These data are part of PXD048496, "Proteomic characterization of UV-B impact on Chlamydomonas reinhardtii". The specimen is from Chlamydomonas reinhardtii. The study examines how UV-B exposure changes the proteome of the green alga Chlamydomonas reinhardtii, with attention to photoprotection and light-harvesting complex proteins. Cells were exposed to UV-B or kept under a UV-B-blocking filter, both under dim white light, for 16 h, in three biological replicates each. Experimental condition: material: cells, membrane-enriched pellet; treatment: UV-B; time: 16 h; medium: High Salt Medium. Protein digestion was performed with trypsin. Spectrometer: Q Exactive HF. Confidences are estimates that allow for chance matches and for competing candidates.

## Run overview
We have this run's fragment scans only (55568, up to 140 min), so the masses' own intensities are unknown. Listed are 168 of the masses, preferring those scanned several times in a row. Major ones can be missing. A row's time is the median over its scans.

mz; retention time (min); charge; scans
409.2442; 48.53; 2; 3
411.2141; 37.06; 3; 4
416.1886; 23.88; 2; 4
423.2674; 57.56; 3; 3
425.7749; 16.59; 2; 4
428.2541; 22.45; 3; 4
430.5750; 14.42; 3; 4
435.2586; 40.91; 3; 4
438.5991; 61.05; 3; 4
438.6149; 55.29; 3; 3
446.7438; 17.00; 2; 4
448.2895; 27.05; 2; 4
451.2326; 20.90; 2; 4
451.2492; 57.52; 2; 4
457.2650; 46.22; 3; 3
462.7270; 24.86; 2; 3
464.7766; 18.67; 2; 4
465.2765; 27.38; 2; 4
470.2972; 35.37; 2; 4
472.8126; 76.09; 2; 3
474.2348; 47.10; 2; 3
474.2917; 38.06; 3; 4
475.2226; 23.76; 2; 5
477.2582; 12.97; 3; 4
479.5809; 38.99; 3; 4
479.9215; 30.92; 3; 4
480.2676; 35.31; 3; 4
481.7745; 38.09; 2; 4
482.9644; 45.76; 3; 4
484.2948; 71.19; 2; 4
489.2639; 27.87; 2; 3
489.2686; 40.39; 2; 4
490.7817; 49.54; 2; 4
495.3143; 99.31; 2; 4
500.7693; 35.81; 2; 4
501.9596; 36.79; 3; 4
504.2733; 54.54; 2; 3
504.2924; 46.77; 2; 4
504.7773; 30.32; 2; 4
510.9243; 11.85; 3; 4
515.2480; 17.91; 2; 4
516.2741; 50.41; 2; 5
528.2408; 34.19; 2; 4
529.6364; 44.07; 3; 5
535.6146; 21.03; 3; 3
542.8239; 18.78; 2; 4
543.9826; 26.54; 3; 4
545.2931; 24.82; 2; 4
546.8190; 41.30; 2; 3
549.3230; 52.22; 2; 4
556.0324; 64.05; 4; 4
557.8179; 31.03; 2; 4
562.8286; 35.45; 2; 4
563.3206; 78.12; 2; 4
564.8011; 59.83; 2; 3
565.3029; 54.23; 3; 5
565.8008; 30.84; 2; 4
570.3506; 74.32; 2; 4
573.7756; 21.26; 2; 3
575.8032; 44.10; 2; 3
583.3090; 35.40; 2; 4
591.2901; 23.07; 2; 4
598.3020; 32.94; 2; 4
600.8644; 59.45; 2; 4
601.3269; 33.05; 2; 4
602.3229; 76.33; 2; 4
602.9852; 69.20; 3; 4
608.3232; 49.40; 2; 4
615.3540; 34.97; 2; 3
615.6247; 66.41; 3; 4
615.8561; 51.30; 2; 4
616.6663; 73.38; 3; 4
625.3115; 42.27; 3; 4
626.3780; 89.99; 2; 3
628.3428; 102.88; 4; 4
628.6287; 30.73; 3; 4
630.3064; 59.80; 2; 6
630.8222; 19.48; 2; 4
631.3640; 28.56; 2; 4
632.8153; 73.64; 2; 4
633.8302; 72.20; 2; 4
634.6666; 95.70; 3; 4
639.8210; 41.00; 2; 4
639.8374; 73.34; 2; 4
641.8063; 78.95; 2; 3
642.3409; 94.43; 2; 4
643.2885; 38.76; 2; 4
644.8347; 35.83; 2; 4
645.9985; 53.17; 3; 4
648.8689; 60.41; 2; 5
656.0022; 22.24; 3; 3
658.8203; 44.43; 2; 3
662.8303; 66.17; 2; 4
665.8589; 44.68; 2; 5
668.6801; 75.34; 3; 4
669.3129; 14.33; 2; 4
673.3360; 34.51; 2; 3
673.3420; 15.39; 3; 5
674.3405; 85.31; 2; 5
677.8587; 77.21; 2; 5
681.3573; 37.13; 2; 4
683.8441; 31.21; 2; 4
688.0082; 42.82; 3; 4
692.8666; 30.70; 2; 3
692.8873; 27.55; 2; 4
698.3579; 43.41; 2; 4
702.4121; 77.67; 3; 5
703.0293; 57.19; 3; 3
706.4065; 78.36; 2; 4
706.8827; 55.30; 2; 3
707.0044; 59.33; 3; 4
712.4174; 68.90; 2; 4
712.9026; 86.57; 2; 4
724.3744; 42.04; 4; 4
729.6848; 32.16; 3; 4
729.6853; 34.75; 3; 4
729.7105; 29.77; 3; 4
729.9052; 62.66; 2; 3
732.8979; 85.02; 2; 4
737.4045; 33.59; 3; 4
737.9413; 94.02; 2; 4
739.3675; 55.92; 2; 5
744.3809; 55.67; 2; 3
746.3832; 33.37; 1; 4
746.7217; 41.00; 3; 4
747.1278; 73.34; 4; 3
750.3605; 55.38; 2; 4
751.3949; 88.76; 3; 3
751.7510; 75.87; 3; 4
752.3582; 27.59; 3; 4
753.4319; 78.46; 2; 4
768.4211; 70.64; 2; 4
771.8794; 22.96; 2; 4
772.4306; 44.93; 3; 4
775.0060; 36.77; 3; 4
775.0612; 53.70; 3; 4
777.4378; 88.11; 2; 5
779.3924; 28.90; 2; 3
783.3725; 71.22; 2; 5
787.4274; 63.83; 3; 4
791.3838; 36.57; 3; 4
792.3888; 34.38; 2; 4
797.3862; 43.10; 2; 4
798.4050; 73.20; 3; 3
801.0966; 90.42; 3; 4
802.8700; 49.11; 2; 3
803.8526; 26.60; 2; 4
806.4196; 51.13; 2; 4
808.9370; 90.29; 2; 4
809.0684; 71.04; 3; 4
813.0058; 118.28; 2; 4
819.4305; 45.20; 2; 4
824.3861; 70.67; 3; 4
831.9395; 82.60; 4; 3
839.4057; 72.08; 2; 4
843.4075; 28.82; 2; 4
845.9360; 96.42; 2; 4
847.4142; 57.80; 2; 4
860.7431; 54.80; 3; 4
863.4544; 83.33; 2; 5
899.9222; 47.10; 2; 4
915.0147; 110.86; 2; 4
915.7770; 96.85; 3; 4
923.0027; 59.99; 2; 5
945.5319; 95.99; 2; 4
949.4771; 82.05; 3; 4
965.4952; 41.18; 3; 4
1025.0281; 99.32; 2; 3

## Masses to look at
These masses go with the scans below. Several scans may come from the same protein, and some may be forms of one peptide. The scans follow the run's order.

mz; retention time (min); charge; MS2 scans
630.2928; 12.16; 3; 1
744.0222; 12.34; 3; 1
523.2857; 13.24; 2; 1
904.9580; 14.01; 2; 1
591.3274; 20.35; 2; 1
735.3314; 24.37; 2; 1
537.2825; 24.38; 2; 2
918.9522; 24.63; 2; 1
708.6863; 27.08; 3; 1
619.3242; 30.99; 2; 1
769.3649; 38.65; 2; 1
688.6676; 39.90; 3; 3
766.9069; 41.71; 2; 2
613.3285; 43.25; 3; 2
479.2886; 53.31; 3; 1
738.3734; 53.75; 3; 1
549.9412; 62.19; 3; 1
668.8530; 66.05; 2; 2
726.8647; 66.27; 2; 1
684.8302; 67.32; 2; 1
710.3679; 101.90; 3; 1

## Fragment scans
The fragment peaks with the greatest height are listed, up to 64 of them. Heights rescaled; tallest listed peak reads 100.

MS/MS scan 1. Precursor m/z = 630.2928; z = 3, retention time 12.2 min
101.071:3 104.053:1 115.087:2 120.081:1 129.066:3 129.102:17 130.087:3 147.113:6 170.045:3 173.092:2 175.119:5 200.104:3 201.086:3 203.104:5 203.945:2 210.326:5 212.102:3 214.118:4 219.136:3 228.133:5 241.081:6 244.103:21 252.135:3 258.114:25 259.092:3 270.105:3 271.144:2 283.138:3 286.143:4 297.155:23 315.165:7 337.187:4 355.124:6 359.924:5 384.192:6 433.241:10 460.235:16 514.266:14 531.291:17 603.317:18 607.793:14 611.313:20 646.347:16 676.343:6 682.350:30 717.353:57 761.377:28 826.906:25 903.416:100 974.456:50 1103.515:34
Annotated peaks: 147.11: y1 +K, 531.29: y4 +QQQ, 717.35: y6 +GE, 903.42: y8 +GE, 974.46: y9 +A, 129.07: b2 +GA, 228.13: b3 +V, 315.17: b4 +S, 129.10: y1-H2O, 130.09: y1-NH3, 514.27: y4-NH3, 297.16: b4-H2O, 101.07: a2, 173.09: int EA-CO, 201.09: int EA, 214.12: int VGG, 241.08: int EE-H2O, 259.09: int EE
Call: GAVSVGGEEEAGEGEQQQK
Confidence in the match: highly likely
Source protein: Uncharacterized protein (CHLRE_06g278169v5, A8J927)

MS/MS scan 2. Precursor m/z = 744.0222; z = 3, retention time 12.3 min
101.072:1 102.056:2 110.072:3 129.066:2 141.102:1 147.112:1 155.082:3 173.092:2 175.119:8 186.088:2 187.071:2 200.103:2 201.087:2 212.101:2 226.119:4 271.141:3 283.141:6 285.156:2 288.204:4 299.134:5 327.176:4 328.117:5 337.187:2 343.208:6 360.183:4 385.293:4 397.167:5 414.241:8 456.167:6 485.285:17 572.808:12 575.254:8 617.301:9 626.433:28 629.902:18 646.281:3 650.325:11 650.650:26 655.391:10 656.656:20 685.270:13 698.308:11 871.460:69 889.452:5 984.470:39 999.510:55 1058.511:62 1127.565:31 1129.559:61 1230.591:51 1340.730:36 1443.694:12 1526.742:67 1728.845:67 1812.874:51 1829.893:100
Annotated peaks: 175.12: y1 +R, 343.21: y3 +PA, 414.24: y4 +A, 485.29: y5 +A, 655.39: y7 +GI, 871.46: y9 +DT, 999.51: y10 +Q, 1127.57: y11 +Q, 186.09: int AGG, 200.10: int AAG, 271.14: int AAQ, 101.07: imm(Q), 102.06: imm(E)
Call: M(ox)NKDEAAGGAAAQQDTGIAAPAR
Confidence in the match: highly likely
Source protein: SEC7 domain-containing protein (CHLRE_09g390319v5, A0A2K3DE29)

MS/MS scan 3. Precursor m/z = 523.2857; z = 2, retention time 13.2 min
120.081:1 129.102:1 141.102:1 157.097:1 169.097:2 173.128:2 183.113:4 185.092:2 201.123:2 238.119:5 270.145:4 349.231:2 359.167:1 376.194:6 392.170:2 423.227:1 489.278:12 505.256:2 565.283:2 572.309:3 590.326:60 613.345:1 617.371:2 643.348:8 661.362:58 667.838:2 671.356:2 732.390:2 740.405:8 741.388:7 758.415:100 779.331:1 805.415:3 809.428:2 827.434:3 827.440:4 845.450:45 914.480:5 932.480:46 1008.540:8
Annotated peaks: 376.19: y3 +NSR, 489.28: y4 +L, 590.33: y5 +T, 661.36: y6 +A, 758.42: y7 +P, 845.45: y8 +S, 423.23: y8++, 932.48: y9 +S, 201.12: b2 +LS, 359.17: y3-NH3, 572.31: y5-H2O, 643.35: y6-H2O, 740.41: y7-H2O, 741.39: y7-NH3, 827.43: y8-H2O, 183.11: b2-H2O, 270.15: b3-H2O, 173.13: a2, 141.10: int PA-CO, 157.10: int SP-CO, 169.10: int PA, 185.09: int SP
Call: LSSPATLNSR
Confidence in the match: almost certain
Source protein: Trypsin (P00761, Sus scrofa), a common contaminant

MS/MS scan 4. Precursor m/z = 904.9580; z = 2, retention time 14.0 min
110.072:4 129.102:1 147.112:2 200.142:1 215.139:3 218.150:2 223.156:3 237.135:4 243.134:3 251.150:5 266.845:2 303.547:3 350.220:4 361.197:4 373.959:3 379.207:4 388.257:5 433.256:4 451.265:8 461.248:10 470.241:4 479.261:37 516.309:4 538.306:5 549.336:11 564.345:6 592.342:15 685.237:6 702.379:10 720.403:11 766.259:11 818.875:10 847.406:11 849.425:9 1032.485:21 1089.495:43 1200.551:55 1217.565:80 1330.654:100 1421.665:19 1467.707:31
Annotated peaks: 147.11: y1 +K, 218.15: y2 +A, 388.26: y4 +IG, 516.31: y5 +Q, 847.41: y8 +C(cam)GN, 1032.49: y10 +GQ, 1217.57: y12 +QG, 1330.65: y13 +I, 1467.71: y14 +H, 243.13: b2 +EI, 479.26: b4 +VH, 592.34: b5 +I, 720.40: b6 +Q, 1421.67: b13, 129.10: y1-H2O, 1200.55: y12-NH3, 461.25: b4-H2O, 215.14: a2, 451.27: a4, 564.35: a5, 223.16: int HI-CO, 237.14: int VH, 251.15: int HI, 350.22: int IVH, 379.21: int HIQ, 110.07: imm(H)
Call: EIVHIQGGQC(cam)GNQIGAK
Confidence in the match: almost certain
Source protein: Tubulin beta-1/beta-2 chain (TUBB1, P04690)

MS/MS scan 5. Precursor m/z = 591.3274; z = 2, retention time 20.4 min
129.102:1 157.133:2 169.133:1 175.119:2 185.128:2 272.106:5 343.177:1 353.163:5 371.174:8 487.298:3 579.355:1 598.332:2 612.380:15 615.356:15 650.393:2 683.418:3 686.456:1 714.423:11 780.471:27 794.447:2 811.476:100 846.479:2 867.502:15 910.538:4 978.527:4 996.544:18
Annotated peaks: 175.12: y1 +R, 487.30: y4 +QAL, 615.36: y5 +Q, 714.42: y6 +V, 811.48: y7 +P, 910.54: y8 +V, 272.11: b2 +C(pyrocam)K, 371.17: b3 +V, 598.33: y5-NH3, 794.45: y7-NH3, 353.16: b3-H2O, 343.18: a3, 157.13: int AL-CO, 185.13: int AL
Call: C(pyrocam)KVPVQQALR
Confidence in the match: more likely than not
Source protein: Uncharacterized protein (CHLRE_06g250100v5, A8HYV3), if the peptide is right

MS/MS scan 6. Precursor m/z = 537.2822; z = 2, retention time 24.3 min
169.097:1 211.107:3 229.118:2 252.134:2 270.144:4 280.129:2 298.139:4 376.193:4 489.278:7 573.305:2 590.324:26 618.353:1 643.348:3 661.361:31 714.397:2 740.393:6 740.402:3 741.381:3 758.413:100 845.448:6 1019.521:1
Compared with scan 3, this peptide measures about 27.99 Da heavier. The peaks in common include scan 3's y3, y4, y5, y6, y7 and y8. Shifted by that mass: that scan's b2 to 229.12.
Annotated peaks: 376.19: y3 +NSR, 489.28: y4 +L, 590.32: y5 +T, 661.36: y6 +A, 758.41: y7 +P, 845.45: y8 +S, 229.12: b2 +(fo)-LS, 643.35: y6-H2O, 740.40: y7-H2O, 741.38: y7-NH3, 211.11: b2-H2O, 298.14: b3-H2O, 169.10: int PA, 252.13: int PAT-H2O, 270.14: int PAT
Call: (fo)-LSSPATLNSR
Confidence in the match: highly likely
Source protein: Trypsin (P00761, Sus scrofa), a common contaminant

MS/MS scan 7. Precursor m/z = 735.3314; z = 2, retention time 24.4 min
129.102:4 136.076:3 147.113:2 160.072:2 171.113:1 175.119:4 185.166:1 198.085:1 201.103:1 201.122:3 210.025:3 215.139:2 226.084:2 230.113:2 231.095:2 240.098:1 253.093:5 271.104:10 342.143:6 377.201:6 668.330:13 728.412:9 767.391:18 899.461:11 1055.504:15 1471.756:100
Annotated peaks: 147.11: y1 +K, 377.20: y3 +TE, 668.33: y5 +YQ, 767.39: y6 +V, 271.10: b2 +(fo)-NQ, 342.14: b3 +A, 129.10: y1-H2O, 253.09: b2-H2O, 136.08: imm(Y)
Call: (fo)-NQAETMVYQTEK
Confidence in the match: highly likely
Source protein: Uncharacterized protein (CHLRE_06g250100v5, A8HYV3)

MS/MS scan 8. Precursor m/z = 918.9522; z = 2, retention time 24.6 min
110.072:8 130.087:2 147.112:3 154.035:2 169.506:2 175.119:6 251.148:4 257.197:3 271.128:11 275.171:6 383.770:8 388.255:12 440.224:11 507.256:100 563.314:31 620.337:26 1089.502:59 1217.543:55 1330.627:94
Annotated peaks: 147.11: y1 +K, 275.17: y3 +GA, 388.26: y4 +I, 1089.50: y11, 271.13: b2 +(fo)-EI, 507.26: b4 +VH, 620.34: b5 +I, 130.09: y1-NH3, 251.15: int HI, 110.07: imm(H)
Call: (fo)-EIVHIQGGQC(cam)GNQIGAK
Confidence in the match: about even
Source protein: Tubulin beta-1/beta-2 chain (TUBB1, P04690), if the peptide is right

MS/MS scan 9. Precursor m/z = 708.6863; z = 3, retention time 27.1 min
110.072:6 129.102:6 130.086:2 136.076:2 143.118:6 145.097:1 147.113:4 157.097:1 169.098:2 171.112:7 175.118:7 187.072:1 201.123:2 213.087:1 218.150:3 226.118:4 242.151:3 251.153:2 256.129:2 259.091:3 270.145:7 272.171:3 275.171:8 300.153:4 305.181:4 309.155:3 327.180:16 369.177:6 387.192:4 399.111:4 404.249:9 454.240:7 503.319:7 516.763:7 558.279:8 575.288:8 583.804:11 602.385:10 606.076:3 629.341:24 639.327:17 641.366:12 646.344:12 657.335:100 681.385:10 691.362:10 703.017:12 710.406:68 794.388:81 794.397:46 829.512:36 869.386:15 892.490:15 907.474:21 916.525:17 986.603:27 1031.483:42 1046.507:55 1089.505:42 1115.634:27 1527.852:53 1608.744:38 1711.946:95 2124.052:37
Compared with scan 4, the neutral mass is about 315.14 Da heavier. The peaks in common include that scan's y1 and y2. Shifted by that mass: that scan's b2 to 558.28 (b4 here), b4 to 794.40 (b6 here), b5 to 907.47 (b7 here).
Annotated peaks: 147.11: y1 +K, 218.15: y2 +A, 275.17: y3 +G, 1089.51: y11, 558.28: b4, 657.34: b5 +V, 794.40: b6 +H, 907.47: b7 +I, 454.24: b7++, 575.29: b10++ +QGG, 639.33: b11++ +Q, 1608.74: b14 +C(cam)GN, 129.10: y1-H2O, 130.09: y1-NH3, 201.12: y2-NH3, 629.34: a5, 703.02: prec-NH3+++, 2124.05: prec, 242.15: int IGA, 110.07: imm(H)
Call: (fo)-MREIVHIQGGQC(cam)GNQIGAK
Confidence in the match: about even
Source protein: Tubulin beta-1/beta-2 chain (TUBB1, P04690), if the peptide is right

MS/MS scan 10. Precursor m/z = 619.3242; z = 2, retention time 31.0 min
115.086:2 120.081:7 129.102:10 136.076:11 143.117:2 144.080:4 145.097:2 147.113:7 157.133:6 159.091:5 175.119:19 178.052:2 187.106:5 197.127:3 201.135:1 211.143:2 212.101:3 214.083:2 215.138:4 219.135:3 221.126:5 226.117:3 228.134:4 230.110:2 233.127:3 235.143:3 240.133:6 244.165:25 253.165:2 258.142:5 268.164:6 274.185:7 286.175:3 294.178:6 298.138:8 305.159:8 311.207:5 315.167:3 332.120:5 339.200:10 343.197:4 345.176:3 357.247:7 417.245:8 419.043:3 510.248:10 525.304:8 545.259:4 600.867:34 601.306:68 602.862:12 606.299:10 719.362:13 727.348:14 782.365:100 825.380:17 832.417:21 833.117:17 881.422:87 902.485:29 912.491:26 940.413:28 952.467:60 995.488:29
Annotated peaks: 175.12: y1 +R, 417.25: y3 +EL, 782.37: y6 +SYD, 881.42: y7 +V, 952.47: y8 +A, 286.18: b3 +ALT, 268.16: b3-H2O, 339.20: b4-H2O, 525.30: b6-H2O, 157.13: a2, 240.13: int AVS-H2O, 258.14: int AVS, 136.08: imm(Y)
Call: ALTAVSYDELR
Confidence in the match: more likely than not
Source protein: SEC7 domain-containing protein (CHLRE_09g390319v5, A0A2K3DE29), if the peptide is right

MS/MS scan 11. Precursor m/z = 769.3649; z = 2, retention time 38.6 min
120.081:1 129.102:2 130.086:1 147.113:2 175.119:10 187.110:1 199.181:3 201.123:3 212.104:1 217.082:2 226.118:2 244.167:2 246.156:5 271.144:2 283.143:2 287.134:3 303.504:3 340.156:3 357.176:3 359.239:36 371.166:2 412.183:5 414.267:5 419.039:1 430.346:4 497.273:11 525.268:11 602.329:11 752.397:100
Annotated peaks: -
Call: unknown

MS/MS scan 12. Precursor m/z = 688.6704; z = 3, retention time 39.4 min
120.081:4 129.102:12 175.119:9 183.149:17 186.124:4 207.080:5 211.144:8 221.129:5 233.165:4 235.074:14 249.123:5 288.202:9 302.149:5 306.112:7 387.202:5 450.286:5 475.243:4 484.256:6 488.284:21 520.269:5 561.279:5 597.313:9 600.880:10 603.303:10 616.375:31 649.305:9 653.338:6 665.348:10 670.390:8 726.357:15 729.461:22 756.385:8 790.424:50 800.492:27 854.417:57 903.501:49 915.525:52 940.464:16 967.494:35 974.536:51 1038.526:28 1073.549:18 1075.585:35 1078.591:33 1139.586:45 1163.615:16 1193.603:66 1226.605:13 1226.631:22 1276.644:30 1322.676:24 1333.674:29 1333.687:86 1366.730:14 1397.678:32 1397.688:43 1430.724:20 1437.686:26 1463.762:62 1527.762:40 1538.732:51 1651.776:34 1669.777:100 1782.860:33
Annotated peaks: 175.12: y1 +R, 450.29: y3 +FK, 597.31: y4 +M(ox), 726.36: y5 +E, 854.42: y6 +Q, 967.49: y7 +I, 484.26: y7++, 1038.53: y8 +A, 1139.59: y9 +T, 1226.63: y10 +S, 1397.69: y12 +GN, 235.07: b2 +M(ox)S, 306.11: b3 +A, 790.42: y6-CH4SO, 903.50: y7-CH4SO, 475.24: y7-H2O++, 974.54: y8-CH4SO, 1075.59: y9-CH4SO, 1322.68: y11-H2O, 1333.69: y12-CH4SO, 649.31: b6-H2O, 207.08: a2, 120.08: imm(F)
Call: M(ox)SATFIGNSTAIQEM(ox)FKR
Confidence in the match: almost certain
Source protein: Tubulin beta-1/beta-2 chain (TUBB1, P04690)

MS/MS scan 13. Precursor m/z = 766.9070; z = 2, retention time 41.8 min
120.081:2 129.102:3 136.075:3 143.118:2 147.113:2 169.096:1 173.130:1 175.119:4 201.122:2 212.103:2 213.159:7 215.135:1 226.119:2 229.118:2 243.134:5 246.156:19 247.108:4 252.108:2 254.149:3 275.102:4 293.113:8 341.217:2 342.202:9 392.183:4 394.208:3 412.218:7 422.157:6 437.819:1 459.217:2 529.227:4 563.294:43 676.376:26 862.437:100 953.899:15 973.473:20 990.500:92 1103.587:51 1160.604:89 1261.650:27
Annotated peaks: 175.12: y1 +R, 563.29: y5, 676.38: y6 +L, 862.44: y8 +GE, 990.50: y9 +Q, 1103.59: y10 +L, 1160.60: y11 +G, 1261.65: y12 +T, 394.21: y7-H2O++, 973.47: y9-NH3, 254.15: b3-H2O, 412.22: b5-H2O, 143.12: a2, 169.10: int PA, 226.12: int PAG, 243.13: int EL, 136.08: imm(Y)
Call: GLTTGLQGELPAGYR
Confidence in the match: almost certain
Source protein: RRM domain-containing protein (CHLRE_07g338900v5, A0A2K3DKE3)

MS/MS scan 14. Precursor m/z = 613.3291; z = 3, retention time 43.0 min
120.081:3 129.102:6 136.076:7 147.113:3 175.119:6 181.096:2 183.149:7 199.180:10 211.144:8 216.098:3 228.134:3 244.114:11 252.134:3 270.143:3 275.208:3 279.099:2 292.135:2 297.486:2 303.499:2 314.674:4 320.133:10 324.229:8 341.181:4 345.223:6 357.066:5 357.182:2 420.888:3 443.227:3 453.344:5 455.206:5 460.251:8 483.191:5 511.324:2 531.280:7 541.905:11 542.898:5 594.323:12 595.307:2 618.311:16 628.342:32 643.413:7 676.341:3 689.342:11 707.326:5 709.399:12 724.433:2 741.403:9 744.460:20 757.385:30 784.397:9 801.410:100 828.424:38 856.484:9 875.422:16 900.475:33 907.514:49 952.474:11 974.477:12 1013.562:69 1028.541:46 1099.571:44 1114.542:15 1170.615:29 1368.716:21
Annotated peaks: 147.11: y1 +K, 275.21: y2 +K, 594.32: y5 +GFD, 757.39: y6 +Y, 828.42: y7 +A, 1028.54: y9 +SL, 1099.57: y10 +A, 1170.62: y11 +A, 1368.72: y13 +PT, 129.10: y1-H2O, 676.34: y13-NH3++, 199.18: a2, 252.13: int PTA-H2O, 270.14: int PTA, 341.18: int PTAA, 483.19: int YGFD, 120.08: imm(F), 136.08: imm(Y)
Call: IINEPTAASLAYGFDKK
Confidence in the match: almost certain
Source protein: Uncharacterized protein (CHLRE_06g250100v5, A8HYV3)

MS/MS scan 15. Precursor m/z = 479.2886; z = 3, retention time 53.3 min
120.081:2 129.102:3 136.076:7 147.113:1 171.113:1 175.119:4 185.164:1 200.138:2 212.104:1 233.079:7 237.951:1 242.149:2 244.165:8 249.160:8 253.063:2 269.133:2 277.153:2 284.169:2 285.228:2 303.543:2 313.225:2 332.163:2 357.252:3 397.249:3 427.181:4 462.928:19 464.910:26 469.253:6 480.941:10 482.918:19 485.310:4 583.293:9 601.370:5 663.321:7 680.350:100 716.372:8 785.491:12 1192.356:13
Annotated peaks: 147.11: y1 +K, 244.17: y2 +P, 357.25: y3 +L, 485.31: y4 +Q, 200.14: b2 +AK, 313.23: b3 +L, 129.10: y1-H2O, 285.23: a3
Call: AKLPDVDVLQLPK
Confidence in the match: highly likely
Source protein: Uncharacterized protein (CHLRE_10g439900v5, A0A2K3DAF7)

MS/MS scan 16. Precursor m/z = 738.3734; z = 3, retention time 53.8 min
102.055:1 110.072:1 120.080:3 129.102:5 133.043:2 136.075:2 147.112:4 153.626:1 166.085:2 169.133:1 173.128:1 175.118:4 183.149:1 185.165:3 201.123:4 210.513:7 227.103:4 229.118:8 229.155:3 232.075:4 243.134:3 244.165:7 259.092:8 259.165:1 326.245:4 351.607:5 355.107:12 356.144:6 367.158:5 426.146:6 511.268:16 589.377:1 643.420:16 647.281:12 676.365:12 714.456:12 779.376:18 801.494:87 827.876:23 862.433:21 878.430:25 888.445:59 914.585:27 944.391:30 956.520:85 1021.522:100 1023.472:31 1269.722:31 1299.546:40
Annotated peaks: 147.11: y1 +K, 643.42: y5, 714.46: y6 +A, 801.49: y7 +S, 914.59: y8 +I, 1269.72: y11 +PEE, 355.11: b3 +C(cam)PN(-nh3), 426.15: b4 +A, 944.39: b9, 1299.55: b12 +PEE, 129.10: y1-H2O, 133.04: a1, 356.14: int PEE, 102.06: imm(E), 120.08: imm(F)
Call: C(cam)PN(-nh3)AGKDFAPEEISAQVLRK
Confidence in the match: about even
Source protein: Uncharacterized protein (CHLRE_06g250100v5, A8HYV3), if the peptide is right

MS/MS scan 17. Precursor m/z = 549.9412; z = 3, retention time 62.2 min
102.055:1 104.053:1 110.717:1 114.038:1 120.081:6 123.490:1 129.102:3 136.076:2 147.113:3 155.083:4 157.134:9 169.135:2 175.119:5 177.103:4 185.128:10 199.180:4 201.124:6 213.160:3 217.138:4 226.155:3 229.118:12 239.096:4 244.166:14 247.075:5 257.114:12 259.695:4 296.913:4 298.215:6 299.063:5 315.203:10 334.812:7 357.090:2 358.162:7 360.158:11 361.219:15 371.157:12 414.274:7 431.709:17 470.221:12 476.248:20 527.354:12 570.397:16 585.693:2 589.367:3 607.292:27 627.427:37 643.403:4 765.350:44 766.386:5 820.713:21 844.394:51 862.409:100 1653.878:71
Annotated peaks: 175.12: y1 +R, 361.22: y3 +SV, 476.25: y4 +D, 607.29: y5 +M, 765.35: y7 +GT, 862.41: y8 +P, 431.71: y8++, 185.13: b2 +AI, 298.22: b3 +L, 844.39: y8-H2O, 157.13: a2, 155.08: int PG, 201.12: int DL-CO, 229.12: int DL, 247.08: int MD, 358.16: int DLE, 360.16: int LMD, 102.06: imm(E), 104.05: imm(M)
Call: AILMDLEPGTMDSVR
Confidence in the match: almost certain
Source protein: Tubulin beta-1/beta-2 chain (TUBB1, P04690)

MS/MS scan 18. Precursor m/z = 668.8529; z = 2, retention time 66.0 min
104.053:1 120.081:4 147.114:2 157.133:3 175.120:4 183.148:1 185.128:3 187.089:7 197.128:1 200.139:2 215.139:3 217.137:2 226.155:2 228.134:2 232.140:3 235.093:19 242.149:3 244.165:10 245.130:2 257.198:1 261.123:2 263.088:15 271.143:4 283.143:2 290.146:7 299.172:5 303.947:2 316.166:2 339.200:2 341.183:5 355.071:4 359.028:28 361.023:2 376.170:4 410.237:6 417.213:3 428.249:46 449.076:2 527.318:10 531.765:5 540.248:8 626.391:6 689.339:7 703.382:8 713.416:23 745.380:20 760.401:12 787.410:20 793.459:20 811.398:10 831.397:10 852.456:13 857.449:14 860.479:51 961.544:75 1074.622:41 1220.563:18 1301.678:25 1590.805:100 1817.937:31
Annotated peaks: 147.11: y1 +K, 244.17: y2 +P, 428.25: y4 +PS, 527.32: y5 +V, 626.39: y6 +V, 713.42: y7 +S, 860.48: y8 +F, 961.54: y9 +T, 1074.62: y10 +L, 263.09: b2 +MM, 376.17: b3 +L, 226.16: y2-H2O, 410.24: y4-H2O, 235.09: a2, 197.13: int VP, 215.14: int LT, 217.14: int ML-CO, 245.13: int ML, 104.05: imm(M), 120.08: imm(F)
Call: MMLTFSVVPSPK
Confidence in the match: almost certain
Source protein: Tubulin beta-1/beta-2 chain (TUBB1, P04690)

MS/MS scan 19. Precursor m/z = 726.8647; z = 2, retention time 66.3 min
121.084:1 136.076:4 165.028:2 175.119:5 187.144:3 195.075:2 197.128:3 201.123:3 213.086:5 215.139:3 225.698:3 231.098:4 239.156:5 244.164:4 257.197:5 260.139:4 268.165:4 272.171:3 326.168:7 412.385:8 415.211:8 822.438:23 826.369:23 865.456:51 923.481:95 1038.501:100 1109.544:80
Annotated peaks: 175.12: y1 +R, 822.44: y6, 923.48: y7 +T, 1038.50: y8 +D, 1109.54: y9 +A, 231.10: b2 +ET, 415.21: b4 +LA, 213.09: b2-H2O, 326.17: b3-H2O, 187.14: int TL-CO, 197.13: int TL-H2O, 215.14: int TL, 136.08: imm(Y)
Call: ETLADTYEELIR
Confidence in the match: almost certain
Source protein: Uncharacterized protein (CHLRE_06g278169v5, A8J927)

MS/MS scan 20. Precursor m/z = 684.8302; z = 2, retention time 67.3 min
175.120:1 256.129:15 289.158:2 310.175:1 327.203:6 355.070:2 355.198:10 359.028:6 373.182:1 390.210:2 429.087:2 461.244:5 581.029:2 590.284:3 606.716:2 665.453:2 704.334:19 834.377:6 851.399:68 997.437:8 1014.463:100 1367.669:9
Annotated peaks: 175.12: y1 +R, 289.16: y3 +GG, 390.21: y4 +T, 461.24: y5 +A, 590.28: y6 +E, 704.33: y7 +N, 851.40: y8 +F, 1014.46: y9 +Y, 256.13: b2 +(fo)-IN, 355.20: b3 +V, 373.18: y4-NH3, 834.38: y8-NH3, 997.44: y9-NH3, 327.20: a3
Call: (fo)-INVYFNEATGGR
Confidence in the match: highly likely
Source protein: Tubulin beta-1/beta-2 chain (TUBB1, P04690)

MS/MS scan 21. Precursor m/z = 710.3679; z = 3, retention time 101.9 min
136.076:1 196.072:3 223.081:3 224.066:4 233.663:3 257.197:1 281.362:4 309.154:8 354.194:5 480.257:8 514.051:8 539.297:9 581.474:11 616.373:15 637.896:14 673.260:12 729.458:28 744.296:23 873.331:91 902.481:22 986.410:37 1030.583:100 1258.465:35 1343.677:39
Annotated peaks: 616.37: y5, 729.46: y6 +L, 1030.58: y9 +DSV, 223.08: b2 +(fo)-GH, 673.26: b6, 744.30: b7 +A, 873.33: b8 +E, 986.41: b9 +L, 136.08: imm(Y)
Call: (fo)-GHYTEGAELIDSVLDVVRK
Confidence in the match: about even
Source protein: Tubulin beta-1/beta-2 chain (TUBB1, P04690), if the peptide is right

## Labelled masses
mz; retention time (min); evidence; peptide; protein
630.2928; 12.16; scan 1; GAVSVGGEEEAGEGEQQQK; Uncharacterized protein (A8J927)
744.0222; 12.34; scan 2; M(ox)NKDEAAGGAAAQQDTGIAAPAR; SEC7 domain-containing protein (A0A2K3DE29)
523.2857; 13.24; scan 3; LSSPATLNSR; Trypsin (P00761) of Sus scrofa, a contaminant
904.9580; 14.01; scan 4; EIVHIQGGQC(cam)GNQIGAK; TUBB1
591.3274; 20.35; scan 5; C(pyrocam)KVPVQQALR (uncertain); Uncharacterized protein (A8HYV3), if the peptide is right
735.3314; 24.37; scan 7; (fo)-NQAETMVYQTEK; Uncharacterized protein (A8HYV3)
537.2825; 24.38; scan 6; (fo)-LSSPATLNSR; Trypsin (P00761) of Sus scrofa, a contaminant
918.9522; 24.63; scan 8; (fo)-EIVHIQGGQC(cam)GNQIGAK (only a guess); TUBB1, if the peptide is right
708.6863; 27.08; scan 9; (fo)-MREIVHIQGGQC(cam)GNQIGAK (uncertain); TUBB1, if the peptide is right
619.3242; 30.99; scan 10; ALTAVSYDELR (uncertain); SEC7 domain-containing protein (A0A2K3DE29), if the peptide is right
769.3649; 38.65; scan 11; unlabelled; -
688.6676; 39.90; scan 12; M(ox)SATFIGNSTAIQEM(ox)FKR; TUBB1
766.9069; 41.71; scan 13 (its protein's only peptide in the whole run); GLTTGLQGELPAGYR; RRM domain-containing protein (A0A2K3DKE3) (rests on one peptide)
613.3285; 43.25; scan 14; IINEPTAASLAYGFDKK; Uncharacterized protein (A8HYV3)
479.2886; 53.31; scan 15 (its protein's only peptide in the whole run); AKLPDVDVLQLPK; Uncharacterized protein (A0A2K3DAF7) (rests on one peptide)
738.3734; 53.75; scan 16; C(cam)PN(-nh3)AGKDFAPEEISAQVLRK (only a guess); Uncharacterized protein (A8HYV3), if the peptide is right
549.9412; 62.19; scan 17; AILMDLEPGTMDSVR; TUBB1
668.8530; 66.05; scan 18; MMLTFSVVPSPK; TUBB1
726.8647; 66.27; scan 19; ETLADTYEELIR; Uncharacterized protein (A8J927)
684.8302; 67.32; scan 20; (fo)-INVYFNEATGGR; TUBB1
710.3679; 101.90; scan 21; (fo)-GHYTEGAELIDSVLDVVRK (only a guess); TUBB1, if the peptide is right

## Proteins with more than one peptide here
- Scans 1 and 19: 2 peptides of Uncharacterized protein (CHLRE_06g278169v5, A8J927). These scans cover residues 139-150 and 459-477 of its 505 residues.
- Scans 4, 12, 17, 18 and 20: 5 peptides of Tubulin beta-1/beta-2 chain (TUBB1, P04690). These scans cover residues 3-19, 47-58, 63-77, 163-174 and 363-380 of its 443 residues. Scans 8, 9 and 21 may belong here too.
- Scans 7 and 14: 2 peptides of Uncharacterized protein (CHLRE_06g250100v5, A8HYV3). These scans cover residues 206-222 and 571-582 of its 679 residues. Scans 5 and 16 may belong here too.